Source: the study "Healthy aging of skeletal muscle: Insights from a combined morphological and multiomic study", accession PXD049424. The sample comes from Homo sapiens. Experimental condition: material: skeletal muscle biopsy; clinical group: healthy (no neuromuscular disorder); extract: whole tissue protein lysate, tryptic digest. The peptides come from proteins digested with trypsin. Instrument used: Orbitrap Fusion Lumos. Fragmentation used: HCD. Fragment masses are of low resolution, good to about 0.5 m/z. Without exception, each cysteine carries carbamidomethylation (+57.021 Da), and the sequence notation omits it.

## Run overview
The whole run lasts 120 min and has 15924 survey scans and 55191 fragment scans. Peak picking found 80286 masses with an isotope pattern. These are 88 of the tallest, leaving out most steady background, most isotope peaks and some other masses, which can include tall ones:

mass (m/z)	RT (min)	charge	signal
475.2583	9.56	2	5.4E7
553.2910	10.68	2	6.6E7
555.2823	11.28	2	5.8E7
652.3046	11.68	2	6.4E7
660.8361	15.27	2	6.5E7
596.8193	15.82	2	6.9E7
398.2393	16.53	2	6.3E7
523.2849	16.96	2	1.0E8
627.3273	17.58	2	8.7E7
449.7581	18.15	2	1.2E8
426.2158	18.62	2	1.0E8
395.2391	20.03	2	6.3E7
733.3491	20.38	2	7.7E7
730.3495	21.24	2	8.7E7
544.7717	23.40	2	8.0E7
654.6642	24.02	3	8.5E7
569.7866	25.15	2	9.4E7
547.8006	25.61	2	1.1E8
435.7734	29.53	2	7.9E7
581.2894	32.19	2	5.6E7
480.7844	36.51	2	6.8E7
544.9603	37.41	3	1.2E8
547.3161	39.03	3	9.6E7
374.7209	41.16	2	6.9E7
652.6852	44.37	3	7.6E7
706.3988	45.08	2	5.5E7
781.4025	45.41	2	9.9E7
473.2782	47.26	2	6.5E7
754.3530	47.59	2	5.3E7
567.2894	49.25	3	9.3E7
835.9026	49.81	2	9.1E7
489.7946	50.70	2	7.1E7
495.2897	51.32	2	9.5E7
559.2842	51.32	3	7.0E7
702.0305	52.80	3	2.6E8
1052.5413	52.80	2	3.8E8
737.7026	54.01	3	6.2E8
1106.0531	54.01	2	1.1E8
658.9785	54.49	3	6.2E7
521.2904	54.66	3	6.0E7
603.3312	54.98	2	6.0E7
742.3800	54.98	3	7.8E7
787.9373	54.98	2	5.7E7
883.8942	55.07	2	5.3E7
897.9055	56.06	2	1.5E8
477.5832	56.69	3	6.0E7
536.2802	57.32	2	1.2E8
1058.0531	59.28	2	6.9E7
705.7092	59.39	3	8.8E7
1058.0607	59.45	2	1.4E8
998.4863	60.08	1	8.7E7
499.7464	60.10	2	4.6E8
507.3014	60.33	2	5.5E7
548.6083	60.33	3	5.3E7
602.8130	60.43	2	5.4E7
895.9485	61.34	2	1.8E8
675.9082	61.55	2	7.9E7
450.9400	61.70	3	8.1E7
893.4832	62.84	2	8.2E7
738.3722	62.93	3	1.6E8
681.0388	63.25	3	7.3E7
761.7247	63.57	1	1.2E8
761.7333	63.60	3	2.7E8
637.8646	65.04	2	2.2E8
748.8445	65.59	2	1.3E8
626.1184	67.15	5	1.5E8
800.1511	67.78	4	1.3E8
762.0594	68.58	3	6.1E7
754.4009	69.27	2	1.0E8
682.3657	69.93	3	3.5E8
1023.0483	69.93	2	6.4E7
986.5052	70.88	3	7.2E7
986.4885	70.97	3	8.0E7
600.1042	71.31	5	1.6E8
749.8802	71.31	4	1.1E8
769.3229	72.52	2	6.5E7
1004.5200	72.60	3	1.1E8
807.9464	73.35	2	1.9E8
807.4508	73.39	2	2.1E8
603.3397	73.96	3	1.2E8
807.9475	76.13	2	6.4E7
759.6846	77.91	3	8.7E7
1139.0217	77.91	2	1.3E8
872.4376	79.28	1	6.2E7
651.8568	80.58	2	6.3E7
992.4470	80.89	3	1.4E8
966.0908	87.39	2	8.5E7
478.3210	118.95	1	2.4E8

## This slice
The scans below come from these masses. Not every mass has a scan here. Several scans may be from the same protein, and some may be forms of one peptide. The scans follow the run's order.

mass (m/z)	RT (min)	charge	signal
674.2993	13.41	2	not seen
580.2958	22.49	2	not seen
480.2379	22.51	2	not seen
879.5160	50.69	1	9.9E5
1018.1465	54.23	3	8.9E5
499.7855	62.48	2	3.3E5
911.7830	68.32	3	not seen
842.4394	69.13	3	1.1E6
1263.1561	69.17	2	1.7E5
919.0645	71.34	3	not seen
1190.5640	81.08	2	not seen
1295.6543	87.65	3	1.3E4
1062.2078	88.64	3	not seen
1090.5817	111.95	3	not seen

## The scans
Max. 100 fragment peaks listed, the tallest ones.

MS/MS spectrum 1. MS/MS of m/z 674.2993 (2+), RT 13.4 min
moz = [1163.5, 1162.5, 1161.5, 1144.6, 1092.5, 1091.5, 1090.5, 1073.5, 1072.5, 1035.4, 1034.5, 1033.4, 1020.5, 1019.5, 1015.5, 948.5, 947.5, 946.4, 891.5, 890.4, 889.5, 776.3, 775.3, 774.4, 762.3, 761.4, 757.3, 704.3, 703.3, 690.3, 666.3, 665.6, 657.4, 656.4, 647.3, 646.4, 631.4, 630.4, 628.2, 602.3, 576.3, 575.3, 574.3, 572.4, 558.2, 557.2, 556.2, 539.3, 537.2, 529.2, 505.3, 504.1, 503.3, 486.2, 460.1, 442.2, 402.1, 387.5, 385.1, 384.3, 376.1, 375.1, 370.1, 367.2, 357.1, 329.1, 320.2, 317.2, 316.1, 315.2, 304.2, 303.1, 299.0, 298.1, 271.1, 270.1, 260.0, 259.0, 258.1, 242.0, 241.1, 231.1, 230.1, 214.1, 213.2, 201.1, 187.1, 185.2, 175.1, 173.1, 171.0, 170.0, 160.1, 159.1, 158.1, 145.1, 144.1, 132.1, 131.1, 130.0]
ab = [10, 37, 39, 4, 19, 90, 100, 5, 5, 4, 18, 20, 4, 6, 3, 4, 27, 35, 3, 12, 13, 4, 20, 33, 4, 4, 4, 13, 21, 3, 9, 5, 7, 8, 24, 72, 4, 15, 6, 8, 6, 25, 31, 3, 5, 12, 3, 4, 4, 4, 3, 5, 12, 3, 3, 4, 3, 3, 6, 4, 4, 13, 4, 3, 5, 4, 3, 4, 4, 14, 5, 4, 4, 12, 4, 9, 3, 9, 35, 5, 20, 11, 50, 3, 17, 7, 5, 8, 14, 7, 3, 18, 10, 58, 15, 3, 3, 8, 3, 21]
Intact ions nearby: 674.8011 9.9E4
Peak annotations: 175.1 y1 +R; 304.2 y2 +E; 375.1 y3 +A; 503.3 y4 +Q; 574.3 y5 +A; 703.3 y6 +E; 774.4 y7 +A; 889.5 y8 +D; 946.4 y9 +G; 1033.4 y10 +S; 1090.5 y11 +G; 1161.5 y12 +A; 258.1 b2 +WA; 315.2 b3 +G; 402.1 b4 +S; 158.1 y1-17; 357.1 y3-18; 486.2 y4-17; 1015.5 y10-18; 1072.5 y11-18; 1073.5 y11-17; 1144.6 y12-17; 241.1 b2-17; 298.1 b3-17; 384.3 b4-18; 230.1 a2; 557.2 y5-17 or b6-17; 666.3 p-17^2; 376.1 y3 13C; 704.3 y6 13C; 775.3 y7 13C
Potential peptides:
- WAGSGDAEAQAER (prob. 0.99)

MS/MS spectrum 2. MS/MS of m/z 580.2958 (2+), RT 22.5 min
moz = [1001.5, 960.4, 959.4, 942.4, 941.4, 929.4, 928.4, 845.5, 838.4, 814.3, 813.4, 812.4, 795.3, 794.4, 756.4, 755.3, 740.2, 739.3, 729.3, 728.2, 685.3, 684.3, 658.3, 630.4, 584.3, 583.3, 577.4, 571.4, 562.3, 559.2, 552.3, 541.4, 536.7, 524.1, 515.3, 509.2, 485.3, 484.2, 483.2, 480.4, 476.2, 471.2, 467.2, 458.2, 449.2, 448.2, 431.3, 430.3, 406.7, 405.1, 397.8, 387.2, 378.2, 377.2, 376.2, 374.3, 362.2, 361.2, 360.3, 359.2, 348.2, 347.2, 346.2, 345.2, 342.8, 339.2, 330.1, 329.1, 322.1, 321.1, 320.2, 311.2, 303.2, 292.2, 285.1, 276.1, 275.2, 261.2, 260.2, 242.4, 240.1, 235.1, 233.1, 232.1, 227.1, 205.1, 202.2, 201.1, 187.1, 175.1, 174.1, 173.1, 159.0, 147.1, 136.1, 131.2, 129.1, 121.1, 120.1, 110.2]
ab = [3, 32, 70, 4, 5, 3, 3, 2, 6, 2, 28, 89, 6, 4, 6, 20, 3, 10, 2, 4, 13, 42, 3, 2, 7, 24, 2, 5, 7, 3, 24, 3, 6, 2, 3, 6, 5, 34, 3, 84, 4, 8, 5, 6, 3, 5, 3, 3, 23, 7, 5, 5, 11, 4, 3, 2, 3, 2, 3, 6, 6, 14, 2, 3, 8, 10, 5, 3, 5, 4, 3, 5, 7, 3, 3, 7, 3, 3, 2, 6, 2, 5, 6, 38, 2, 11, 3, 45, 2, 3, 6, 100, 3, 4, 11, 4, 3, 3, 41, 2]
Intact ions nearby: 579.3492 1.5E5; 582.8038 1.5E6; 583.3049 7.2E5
Peak annotations: 175.1 y1 +R; 232.1 y2 +G; 347.2 y3 +D; 484.2 y4 +H; 583.3 y5 +V; 684.3 y6 +T; 755.3 y7 +A; 378.2 y7^2; 812.4 y8 +G; 406.7 y8^2; 959.4 y9 +F; 480.4 y9^2; 201.1 b2 +SL; 405.1 b4 +FG; 476.2 b5 +A; 577.4 b6 +T; 928.4 b9 +VHD; 329.1 y3-18; 467.2 y4-17; 794.4 y8-18; 941.4 y9-18; 471.2 y9-18^2; 387.2 b4-18; 458.2 b5-18; 559.2 b6-18; 658.3 b7-18; 173.1 a2; 320.2 a3; 377.2 a4; 120.1 immonium F; 485.3 y4 13C; 584.3 y5 13C; 685.3 y6 13C; 756.4 y7 13C; 960.4 y9 13C
Potential peptides:
- SLFGATVHDGR (prob. 0.99)

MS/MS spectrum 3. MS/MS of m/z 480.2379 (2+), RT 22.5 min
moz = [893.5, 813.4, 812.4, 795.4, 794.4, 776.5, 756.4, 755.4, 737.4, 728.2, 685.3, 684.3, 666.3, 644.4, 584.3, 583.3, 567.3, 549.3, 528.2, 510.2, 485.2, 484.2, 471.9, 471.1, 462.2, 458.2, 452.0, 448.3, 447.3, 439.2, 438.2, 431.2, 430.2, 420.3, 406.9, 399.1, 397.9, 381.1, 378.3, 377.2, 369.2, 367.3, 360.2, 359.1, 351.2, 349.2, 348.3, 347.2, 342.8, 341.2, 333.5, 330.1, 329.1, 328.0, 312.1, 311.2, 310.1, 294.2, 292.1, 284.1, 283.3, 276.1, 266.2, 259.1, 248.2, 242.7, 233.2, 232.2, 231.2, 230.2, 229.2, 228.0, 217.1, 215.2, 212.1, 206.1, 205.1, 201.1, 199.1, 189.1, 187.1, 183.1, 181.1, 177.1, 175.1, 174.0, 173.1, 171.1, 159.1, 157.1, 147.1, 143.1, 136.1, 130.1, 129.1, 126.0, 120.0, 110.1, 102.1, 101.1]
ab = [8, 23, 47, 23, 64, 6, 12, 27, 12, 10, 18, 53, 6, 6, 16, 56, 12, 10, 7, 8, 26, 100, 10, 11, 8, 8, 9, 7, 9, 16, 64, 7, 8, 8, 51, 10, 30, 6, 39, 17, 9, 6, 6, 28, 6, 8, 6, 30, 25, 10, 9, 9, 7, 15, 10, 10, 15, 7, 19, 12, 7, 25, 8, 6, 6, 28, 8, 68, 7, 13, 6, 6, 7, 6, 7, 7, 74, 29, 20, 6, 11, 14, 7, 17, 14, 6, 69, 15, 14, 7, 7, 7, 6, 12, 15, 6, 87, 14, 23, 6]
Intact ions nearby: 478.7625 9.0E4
Relative to scan 2, the neutral mass is about 200.12 Da lighter. The peaks in common include that scan's y3, y4, y5, y6, y7, y7^2, y8 and y8^2. Moved by the same mass: scan 2's b4 to 205.1 (b2 here), b5 to 276.1 (b3 here), b6 to 377.2 (b4 here), b9 to 728.2 (b7 here).
Peak annotations: 175.1 y1 +R; 232.2 y2 +G; 347.2 y3 +D; 484.2 y4 +H; 242.7 y4^2; 583.3 y5 +V; 292.1 y5^2; 684.3 y6 +T; 342.8 y6^2; 755.4 y7 +A; 378.3 y7^2; 812.4 y8 +G; 406.9 y8^2; 205.1 b2 +FG; 276.1 b3 +A; 377.2 b4 +T; 728.2 b7 +VHD; 157.1 y1-18; 215.2 y2-17; 330.1 y3-17; 666.3 y6-18; 187.1 b2-18; 359.1 b4-18; 458.2 b5-18; 177.1 a2; 248.2 a3; 349.2 a4; 471.1 p-18^2; 110.1 immonium H; 360.2 b4-18 13C; 485.2 y4 13C; 584.3 y5 13C; 685.3 y6 13C; 756.4 y7 13C; 813.4 y8 13C
Potential peptides:
- FGATVHDGR (prob. 0.99)

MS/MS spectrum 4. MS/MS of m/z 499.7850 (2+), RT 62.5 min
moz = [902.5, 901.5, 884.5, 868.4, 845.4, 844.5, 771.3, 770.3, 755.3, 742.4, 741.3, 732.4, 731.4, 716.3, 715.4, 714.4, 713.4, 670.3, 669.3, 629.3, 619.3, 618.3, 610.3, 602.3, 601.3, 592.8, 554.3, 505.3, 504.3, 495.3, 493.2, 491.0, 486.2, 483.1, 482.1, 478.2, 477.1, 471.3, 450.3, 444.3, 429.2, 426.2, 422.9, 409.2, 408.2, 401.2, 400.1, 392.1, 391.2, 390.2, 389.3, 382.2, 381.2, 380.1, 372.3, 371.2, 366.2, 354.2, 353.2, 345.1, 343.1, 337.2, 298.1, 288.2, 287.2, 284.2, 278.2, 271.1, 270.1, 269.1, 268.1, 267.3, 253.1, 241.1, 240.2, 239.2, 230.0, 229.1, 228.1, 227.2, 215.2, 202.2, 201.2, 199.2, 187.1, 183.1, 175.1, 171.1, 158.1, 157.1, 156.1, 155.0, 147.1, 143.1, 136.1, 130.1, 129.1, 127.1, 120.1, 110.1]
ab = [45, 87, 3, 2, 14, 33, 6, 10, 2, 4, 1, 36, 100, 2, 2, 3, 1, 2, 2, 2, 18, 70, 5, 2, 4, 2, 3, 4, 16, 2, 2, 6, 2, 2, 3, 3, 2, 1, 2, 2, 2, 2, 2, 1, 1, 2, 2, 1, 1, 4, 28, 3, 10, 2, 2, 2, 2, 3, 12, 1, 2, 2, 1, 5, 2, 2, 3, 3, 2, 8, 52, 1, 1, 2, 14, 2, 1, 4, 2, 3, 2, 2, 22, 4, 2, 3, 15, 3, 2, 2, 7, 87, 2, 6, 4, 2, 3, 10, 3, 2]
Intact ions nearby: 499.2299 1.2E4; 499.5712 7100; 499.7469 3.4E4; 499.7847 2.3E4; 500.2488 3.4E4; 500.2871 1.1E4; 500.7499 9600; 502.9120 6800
Peak annotations: 175.1 y1 +R; 288.2 y2 +L; 389.3 y3 +T; 504.3 y4 +D; 618.3 y5 +N; 731.4 y6 +L; 844.5 y7 +I; 422.9 y7^2; 901.5 y8 +G; 155.0 b2 +PG; 268.1 b3 +I; 381.2 b4 +L; 495.3 b5 +N; 610.3 b6 +D; 271.1 y2-17; 601.3 y5-17; 714.4 y6-17; 884.5 y8-17; 478.2 b5-17; 127.1 a2; 240.2 a3; 353.2 a4; 382.2 b4 13C; 390.2 y3 13C; 505.3 y4 13C; 602.3 y5-17 13C; 619.3 y5 13C; 715.4 y6-17 13C; 732.4 y6 13C; 845.4 y7 13C; 902.5 y8 13C
Potential peptides:
- PGILNDTLR (prob. 0.99)

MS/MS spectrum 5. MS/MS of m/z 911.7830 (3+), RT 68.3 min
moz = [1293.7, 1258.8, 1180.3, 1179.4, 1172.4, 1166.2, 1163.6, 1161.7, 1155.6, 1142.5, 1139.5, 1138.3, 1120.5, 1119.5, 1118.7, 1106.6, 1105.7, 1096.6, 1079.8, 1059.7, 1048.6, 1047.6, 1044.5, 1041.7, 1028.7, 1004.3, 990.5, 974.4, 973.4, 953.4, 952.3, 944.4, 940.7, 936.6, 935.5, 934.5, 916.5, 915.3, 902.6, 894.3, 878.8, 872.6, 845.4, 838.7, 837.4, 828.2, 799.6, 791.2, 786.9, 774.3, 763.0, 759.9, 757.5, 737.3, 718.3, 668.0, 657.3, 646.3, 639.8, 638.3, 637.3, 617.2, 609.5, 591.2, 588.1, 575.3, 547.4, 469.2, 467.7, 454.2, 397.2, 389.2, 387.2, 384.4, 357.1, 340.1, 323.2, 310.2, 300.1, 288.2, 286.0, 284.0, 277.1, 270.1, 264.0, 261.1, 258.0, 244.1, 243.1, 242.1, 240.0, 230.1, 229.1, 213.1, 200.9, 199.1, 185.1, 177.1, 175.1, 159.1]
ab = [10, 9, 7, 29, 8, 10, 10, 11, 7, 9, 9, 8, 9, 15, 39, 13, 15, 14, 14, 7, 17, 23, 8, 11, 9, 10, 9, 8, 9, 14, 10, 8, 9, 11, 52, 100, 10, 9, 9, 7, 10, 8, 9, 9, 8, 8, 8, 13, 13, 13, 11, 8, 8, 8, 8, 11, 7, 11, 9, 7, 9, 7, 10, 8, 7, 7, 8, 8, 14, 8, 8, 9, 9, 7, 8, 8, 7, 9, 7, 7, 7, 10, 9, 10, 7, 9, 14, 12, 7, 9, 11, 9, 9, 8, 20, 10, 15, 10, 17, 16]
Peak annotations: 175.1 y1 +R; 637.3 y5; 837.4 y7 +TV; 934.5 y8 +P; 467.7 y8^2; 1047.6 y9 +L; 1118.7 y10 +A; 944.4 y16^2; 1044.5 y18^2 +EA; 1166.2 y21^2 +GDA; 258.0 b2 +WA; 774.3 b8; 845.4 b9 +A; 974.4 b10 +Q[+0.9840]; 916.5 y8-18; 159.1 immonium W; 935.5 y8 13C; 1119.5 y10 13C
Potential peptides:
- WAGSGDAEAQ[+0.9840]AERQRALPTVFESVR picked at isotope +1 (prob. 0.45)
- WAGSGDAEAQAERQ[+0.9840]RALPTVFESVR picked at isotope +1 (prob. 0.40)

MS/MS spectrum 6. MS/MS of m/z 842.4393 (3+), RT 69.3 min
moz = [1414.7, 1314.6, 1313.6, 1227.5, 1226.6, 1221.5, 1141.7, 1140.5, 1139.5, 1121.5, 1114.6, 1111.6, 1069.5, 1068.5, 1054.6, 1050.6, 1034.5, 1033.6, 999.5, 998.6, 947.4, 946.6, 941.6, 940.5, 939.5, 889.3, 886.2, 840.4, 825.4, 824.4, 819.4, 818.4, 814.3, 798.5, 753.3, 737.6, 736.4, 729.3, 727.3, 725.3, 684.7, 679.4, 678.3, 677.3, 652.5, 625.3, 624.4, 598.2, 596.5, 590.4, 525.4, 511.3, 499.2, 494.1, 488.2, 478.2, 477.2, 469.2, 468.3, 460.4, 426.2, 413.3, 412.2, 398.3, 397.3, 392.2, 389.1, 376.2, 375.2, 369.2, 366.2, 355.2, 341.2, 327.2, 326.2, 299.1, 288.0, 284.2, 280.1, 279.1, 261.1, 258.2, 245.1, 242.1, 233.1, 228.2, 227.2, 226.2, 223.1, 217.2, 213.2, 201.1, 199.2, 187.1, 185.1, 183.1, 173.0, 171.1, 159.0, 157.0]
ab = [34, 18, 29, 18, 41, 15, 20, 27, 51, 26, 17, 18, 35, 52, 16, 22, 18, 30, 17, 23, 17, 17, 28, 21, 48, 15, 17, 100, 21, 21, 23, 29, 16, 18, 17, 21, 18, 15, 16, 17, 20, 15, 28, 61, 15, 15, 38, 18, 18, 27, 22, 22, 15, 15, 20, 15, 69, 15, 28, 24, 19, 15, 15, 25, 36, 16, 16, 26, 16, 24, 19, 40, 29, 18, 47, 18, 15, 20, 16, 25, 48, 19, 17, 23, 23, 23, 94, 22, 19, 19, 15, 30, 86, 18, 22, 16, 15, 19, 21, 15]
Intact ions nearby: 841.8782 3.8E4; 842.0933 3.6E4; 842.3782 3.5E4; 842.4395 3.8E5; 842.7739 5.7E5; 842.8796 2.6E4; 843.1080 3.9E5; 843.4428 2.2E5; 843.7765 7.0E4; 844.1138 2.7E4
Peak annotations: 261.1 y2 +NK; 376.2 y3 +D; 477.2 y4 +T; 590.4 y5 +I; 677.3 y6 +S; 840.4 y7 +Y; 939.5 y8 +V; 1068.5 y9 +E; 1139.5 y10 +A; 1226.6 y11 +S; 1313.6 y12 +S; 1414.7 y13 +T; 227.2 b2 +II; 326.2 b3 +V; 397.3 b4 +A; 468.3 b5 +A; 525.4 b6 +G; 624.4 b7 +V; 941.6 b10 +TDT; 998.6 b11 +G; 1111.6 b12 +L; 729.3 b16^2; 1121.5 y10-18; 199.2 a2; 478.2 y4 13C; 625.3 b7 13C; 678.3 y6 13C; 940.5 y8 13C; 999.5 b11 13C; 1069.5 y9 13C; 1140.5 y10 13C; 1227.5 y11 13C; 1314.6 y12 13C
Potential peptides:
- IIVAAGVTDTGLTSSAEVYSITDNK (prob. 0.99)

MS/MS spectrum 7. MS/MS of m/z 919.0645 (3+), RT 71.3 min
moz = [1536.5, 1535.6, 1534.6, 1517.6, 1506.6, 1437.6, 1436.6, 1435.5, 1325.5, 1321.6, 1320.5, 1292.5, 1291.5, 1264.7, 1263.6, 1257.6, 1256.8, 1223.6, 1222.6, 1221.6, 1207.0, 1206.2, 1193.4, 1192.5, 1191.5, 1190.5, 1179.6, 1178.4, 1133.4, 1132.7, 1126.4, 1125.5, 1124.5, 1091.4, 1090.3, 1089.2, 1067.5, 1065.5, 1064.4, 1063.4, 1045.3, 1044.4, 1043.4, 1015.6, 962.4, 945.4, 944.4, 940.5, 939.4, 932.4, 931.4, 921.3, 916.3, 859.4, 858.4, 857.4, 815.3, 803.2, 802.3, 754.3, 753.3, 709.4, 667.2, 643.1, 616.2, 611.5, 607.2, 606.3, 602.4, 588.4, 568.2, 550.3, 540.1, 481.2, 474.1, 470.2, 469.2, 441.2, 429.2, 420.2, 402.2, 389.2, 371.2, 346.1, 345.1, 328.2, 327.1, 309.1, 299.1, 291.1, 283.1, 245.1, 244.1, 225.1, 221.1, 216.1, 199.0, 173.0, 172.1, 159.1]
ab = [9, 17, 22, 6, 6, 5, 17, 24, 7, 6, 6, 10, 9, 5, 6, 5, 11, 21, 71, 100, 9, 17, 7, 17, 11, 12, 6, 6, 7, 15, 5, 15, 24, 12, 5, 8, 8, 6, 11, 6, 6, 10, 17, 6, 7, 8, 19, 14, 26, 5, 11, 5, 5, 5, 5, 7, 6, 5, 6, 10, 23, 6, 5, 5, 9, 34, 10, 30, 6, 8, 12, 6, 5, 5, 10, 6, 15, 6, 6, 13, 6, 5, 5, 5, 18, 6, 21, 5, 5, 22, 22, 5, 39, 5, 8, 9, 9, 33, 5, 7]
Peak annotations: 291.1 y3 +GSK; 420.2 y4 +E; 606.3 y5 +W; 753.3 y6 +F; 939.4 y7 +W; 1067.5 y8 +Q; 1124.5 y9 +G; 1221.6 y10 +P; 611.5 y10^2; 568.2 y14^3; 944.4 y16^2 +VS; 1089.2 y18^2 +CE; 1132.7 y19^2 +S; 1206.2 y20^2 +F; 1256.8 y21^2 +T; 1292.5 y22^2 +A; 173.0 b2 +DG; 244.1 b3 +A; 345.1 b4 +T; 1435.5 b13; 1534.6 b14 +V; 402.2 y4-18; 921.3 y7-18; 327.1 b4-18; 474.1 b5-18; 216.1 a3 or y2-18; 159.1 immonium W; 607.2 y5 13C; 754.3 y6 13C; 940.5 y7 13C; 1125.5 y9 13C; 1222.6 y10 13C; 1436.6 b13 13C; 1535.6 b14 13C
Potential peptides:
- DGATFSCEVSHDEVPGQWFWEGSK (prob. 0.99)

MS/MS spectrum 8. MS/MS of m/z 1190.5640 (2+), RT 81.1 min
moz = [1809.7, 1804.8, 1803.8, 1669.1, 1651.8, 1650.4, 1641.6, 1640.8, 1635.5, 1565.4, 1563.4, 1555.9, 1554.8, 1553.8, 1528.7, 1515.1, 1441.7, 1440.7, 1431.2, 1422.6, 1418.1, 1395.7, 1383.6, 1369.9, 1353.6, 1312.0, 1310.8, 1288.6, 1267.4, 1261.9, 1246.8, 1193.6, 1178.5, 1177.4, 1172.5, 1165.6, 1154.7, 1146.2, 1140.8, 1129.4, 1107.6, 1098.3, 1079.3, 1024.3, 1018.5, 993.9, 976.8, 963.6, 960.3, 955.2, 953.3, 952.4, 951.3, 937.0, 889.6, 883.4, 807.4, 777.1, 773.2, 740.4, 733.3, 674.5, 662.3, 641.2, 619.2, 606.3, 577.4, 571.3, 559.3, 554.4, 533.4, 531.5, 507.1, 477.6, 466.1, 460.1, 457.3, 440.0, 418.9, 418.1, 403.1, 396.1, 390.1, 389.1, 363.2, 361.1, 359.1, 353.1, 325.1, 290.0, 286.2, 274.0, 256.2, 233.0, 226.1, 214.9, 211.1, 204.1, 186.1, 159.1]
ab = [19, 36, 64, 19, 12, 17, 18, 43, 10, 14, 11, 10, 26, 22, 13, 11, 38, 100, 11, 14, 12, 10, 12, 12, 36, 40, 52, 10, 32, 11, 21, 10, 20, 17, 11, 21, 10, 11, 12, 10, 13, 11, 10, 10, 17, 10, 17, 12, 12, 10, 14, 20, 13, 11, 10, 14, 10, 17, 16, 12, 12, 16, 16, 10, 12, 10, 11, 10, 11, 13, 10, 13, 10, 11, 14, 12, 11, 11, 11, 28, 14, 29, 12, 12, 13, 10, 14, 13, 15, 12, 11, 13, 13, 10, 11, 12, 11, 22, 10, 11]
Peak annotations: 361.1 y2 +WR; 418.1 y3 +G; 662.3 y5 +ED; 1018.5 y8 +QID; 1165.6 y9 +F; 1353.6 y11 +ST; 1440.7 y12 +S; 1553.8 y13 +I; 1640.8 y14 +S; 1803.8 y15 +Y; 577.4 b6; 740.4 b7 +Y; 559.3 b6-18; 363.2 a4; 159.1 immonium W; 418.9 y3 13C; 1441.7 y12 13C; 1554.8 y13 13C; 1641.6 y14 13C; 1804.8 y15 13C
Potential peptides:
- AVGYSVYSISSTFQIDEDGWR (prob. 0.99)

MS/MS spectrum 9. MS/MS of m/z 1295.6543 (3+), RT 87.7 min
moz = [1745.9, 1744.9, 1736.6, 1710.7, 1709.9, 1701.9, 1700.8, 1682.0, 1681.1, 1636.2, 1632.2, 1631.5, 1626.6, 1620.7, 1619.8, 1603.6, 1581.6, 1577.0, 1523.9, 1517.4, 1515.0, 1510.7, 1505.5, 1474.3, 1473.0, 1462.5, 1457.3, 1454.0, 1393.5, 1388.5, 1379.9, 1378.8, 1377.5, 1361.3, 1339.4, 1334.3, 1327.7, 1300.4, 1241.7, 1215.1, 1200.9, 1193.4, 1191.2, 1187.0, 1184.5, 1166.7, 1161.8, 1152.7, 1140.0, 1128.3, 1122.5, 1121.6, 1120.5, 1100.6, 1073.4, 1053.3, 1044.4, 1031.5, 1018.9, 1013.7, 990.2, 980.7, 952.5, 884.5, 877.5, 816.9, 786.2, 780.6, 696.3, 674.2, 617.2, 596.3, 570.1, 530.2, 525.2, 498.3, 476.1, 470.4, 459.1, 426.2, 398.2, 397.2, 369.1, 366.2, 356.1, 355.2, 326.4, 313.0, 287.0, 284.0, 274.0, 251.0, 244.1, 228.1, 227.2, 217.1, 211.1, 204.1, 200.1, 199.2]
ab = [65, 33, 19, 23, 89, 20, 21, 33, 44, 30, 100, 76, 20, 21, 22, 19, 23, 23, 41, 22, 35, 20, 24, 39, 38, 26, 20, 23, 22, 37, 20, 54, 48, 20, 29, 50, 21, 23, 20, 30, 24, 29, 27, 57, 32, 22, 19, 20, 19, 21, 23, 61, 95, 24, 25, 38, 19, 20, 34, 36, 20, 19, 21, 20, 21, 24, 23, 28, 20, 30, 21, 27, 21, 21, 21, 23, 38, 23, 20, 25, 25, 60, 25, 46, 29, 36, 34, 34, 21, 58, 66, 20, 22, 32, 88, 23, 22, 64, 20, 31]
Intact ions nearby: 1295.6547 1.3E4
Compared with scan 6, this peptide measures about 1359.64 Da heavier. The peaks in common include that scan's b2, b3, b4 and b6.
Peak annotations: 530.2 y4; 877.5 y7 +EAF; 1378.8 y11; 1100.6 y18^2; 1473.0 y26^2; 1631.5 y29^2 +TDT; 1681.1 y30^2 +V; 1140.0 y31^3 +G; 1744.9 y32^2 +A; 227.2 b2 +II; 326.4 b3 +V; 397.2 b4 +A; 525.2 b6 +AG; 199.2 a2; 1379.9 y11 13C
Potential peptides:
- IIVAAGVTDTGLTSSAEVYSITDNKWAPFEAFPQ[+0.9840]ER (prob. 0.70)
- IIVAAGVTDTGLTSSAEVYSITDN[+0.9840]KWAPFEAFPQER (prob. 0.10)
These differ only in where the modification sits.

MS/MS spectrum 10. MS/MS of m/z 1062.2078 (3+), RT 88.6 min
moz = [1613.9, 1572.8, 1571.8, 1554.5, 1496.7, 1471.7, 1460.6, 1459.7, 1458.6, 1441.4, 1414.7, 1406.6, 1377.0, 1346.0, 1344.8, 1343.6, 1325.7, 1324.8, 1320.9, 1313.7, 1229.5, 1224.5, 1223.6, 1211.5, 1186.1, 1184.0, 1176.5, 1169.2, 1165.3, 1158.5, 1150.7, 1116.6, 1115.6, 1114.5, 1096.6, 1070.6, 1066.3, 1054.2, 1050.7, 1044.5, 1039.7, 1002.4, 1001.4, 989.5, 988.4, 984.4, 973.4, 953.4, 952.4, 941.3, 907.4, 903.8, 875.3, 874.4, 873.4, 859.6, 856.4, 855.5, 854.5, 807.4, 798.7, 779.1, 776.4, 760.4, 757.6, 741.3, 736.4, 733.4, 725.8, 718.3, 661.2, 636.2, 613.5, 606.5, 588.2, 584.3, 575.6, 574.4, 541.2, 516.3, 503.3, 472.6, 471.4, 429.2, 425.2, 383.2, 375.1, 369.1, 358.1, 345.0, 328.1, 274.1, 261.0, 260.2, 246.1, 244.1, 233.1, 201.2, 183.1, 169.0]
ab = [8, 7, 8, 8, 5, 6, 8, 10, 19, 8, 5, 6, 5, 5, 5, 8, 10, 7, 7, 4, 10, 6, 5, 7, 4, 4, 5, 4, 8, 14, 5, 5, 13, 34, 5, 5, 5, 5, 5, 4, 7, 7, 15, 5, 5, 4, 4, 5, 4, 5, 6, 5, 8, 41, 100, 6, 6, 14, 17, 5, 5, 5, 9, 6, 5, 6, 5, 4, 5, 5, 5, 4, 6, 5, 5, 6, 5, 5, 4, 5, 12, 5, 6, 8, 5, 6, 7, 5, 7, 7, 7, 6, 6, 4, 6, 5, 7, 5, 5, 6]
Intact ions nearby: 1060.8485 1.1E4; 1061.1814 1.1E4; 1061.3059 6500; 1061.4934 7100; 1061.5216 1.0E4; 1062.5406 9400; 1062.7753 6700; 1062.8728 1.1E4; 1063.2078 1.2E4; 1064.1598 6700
Peak annotations: 246.1 y2 +AR; 375.1 y3 +E; 503.3 y4 +Q; 776.4 y6 +SW; 873.4 y7 +P; 1001.4 y8 +Q; 1229.5 y10 +DL; 1343.6 y11 +N; 1458.6 y12 +D; 1571.8 y13 +I; 741.3 b7; 854.5 b8 +L; 1324.8 b12; 1471.7 b13 +F; 736.4 b13^2; 1613.9 b15 +AA; 807.4 b15^2; 358.1 y3-17; 984.4 y8-17; 1325.7 y11-18; 1114.5 y9 or b10; 874.4 y7 13C; 1002.4 y8 13C; 1459.7 y12 13C; 1572.8 y13 13C
Potential peptides:
- KPVEEGTLPYPIFAAIDNDLQPSWQEAR (prob. 0.99)

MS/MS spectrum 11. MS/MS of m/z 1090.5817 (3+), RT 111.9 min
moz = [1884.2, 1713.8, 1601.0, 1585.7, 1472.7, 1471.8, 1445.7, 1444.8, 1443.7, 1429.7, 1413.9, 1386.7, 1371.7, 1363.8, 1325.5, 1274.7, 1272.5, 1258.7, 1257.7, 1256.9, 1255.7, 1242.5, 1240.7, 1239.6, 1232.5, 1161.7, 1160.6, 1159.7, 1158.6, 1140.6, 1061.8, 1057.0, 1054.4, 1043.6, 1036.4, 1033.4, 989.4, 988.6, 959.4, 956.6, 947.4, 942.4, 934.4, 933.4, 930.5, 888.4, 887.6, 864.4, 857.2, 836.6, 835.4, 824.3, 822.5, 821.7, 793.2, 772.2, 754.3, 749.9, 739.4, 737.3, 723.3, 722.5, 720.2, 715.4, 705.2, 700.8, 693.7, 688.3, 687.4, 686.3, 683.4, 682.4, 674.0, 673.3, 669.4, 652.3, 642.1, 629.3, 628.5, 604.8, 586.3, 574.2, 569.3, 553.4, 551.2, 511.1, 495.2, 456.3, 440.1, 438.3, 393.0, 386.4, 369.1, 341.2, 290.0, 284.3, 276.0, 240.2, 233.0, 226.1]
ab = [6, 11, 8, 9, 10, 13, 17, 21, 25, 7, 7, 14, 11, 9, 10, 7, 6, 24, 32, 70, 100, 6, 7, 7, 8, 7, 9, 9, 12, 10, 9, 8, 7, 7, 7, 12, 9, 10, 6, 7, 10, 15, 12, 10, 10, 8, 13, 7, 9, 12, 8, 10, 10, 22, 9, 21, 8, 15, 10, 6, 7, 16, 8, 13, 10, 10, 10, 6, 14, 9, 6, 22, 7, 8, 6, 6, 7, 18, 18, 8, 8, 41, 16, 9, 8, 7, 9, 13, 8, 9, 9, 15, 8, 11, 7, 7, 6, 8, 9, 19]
Peak annotations: 574.2 y5; 687.4 y6 +I; 887.6 y8 +SL; 988.6 y9 +T; 551.2 y10^2 +L; 1158.6 y11 +G; 1255.7 y12 +P; 628.5 y12^2; 1386.7 y13 +M; 1443.7 y14 +G; 722.5 y14^2; 1054.4 y20^2; 1585.7 y30^2; 440.1 b4; 553.4 b5 +L; 652.3 b6 +V; 824.3 b8 +DG; 1471.8 b13; 793.2 b14^2 +L; 821.7 b15^2 +G; 857.2 b16^2 +A; 942.4 b18^2 +IG; 669.4 y6-18; 284.3 a3; 739.4 a7; 688.3 y6 13C; 888.4 y8 13C; 1159.7 y11 13C; 1256.9 y12 13C; 1444.8 y14 13C; 1472.7 b13 13C
Potential peptides:
- VDPQLVDGHLSYFLGAIGMPGLTSLIGIQEK picked at isotope +1 (prob. 0.80)

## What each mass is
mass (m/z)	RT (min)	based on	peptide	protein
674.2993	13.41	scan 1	WAGSGDAEAQAER	KLHL40
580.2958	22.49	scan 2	SLFGATVHDGR	KLHL40
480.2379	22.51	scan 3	FGATVHDGR	KLHL40
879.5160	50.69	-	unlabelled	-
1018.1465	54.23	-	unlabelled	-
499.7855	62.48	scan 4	PGILNDTLR	KLHL40
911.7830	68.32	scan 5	WAGSGDAEAQ[+0.9840]AERQRALPTVFESVR picked at isotope +1 (uncertain)	KLHL40
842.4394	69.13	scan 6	IIVAAGVTDTGLTSSAEVYSITDNK	KLHL40
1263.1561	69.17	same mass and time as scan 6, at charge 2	IIVAAGVTDTGLTSSAEVYSITDNK	KLHL40
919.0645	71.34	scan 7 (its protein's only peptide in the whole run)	DGATFSCEVSHDEVPGQWFWEGSK	OBSCN (rests on one peptide)
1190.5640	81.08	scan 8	AVGYSVYSISSTFQIDEDGWR	LAMC1
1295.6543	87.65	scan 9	IIVAAGVTDTGLTSSAEVYSITDNKWAPFEAFPQ[+0.9840]ER (uncertain)	KLHL40, if the peptide is right
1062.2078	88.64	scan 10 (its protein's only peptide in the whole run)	KPVEEGTLPYPIFAAIDNDLQPSWQEAR	PLA2G4C (rests on one peptide)
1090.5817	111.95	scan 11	VDPQLVDGHLSYFLGAIGMPGLTSLIGIQEK picked at isotope +1 (uncertain)	PTGR2, if the peptide is right

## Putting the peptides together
- Scans 1, 2, 3, 4, 5 and 6: 6 peptides of Kelch-like protein 40 (KLHL40, Q2TBA0). These scans cover residues 201-225, 303-311 and 501-536 of its 621 residues. Scan 9 may belong here too.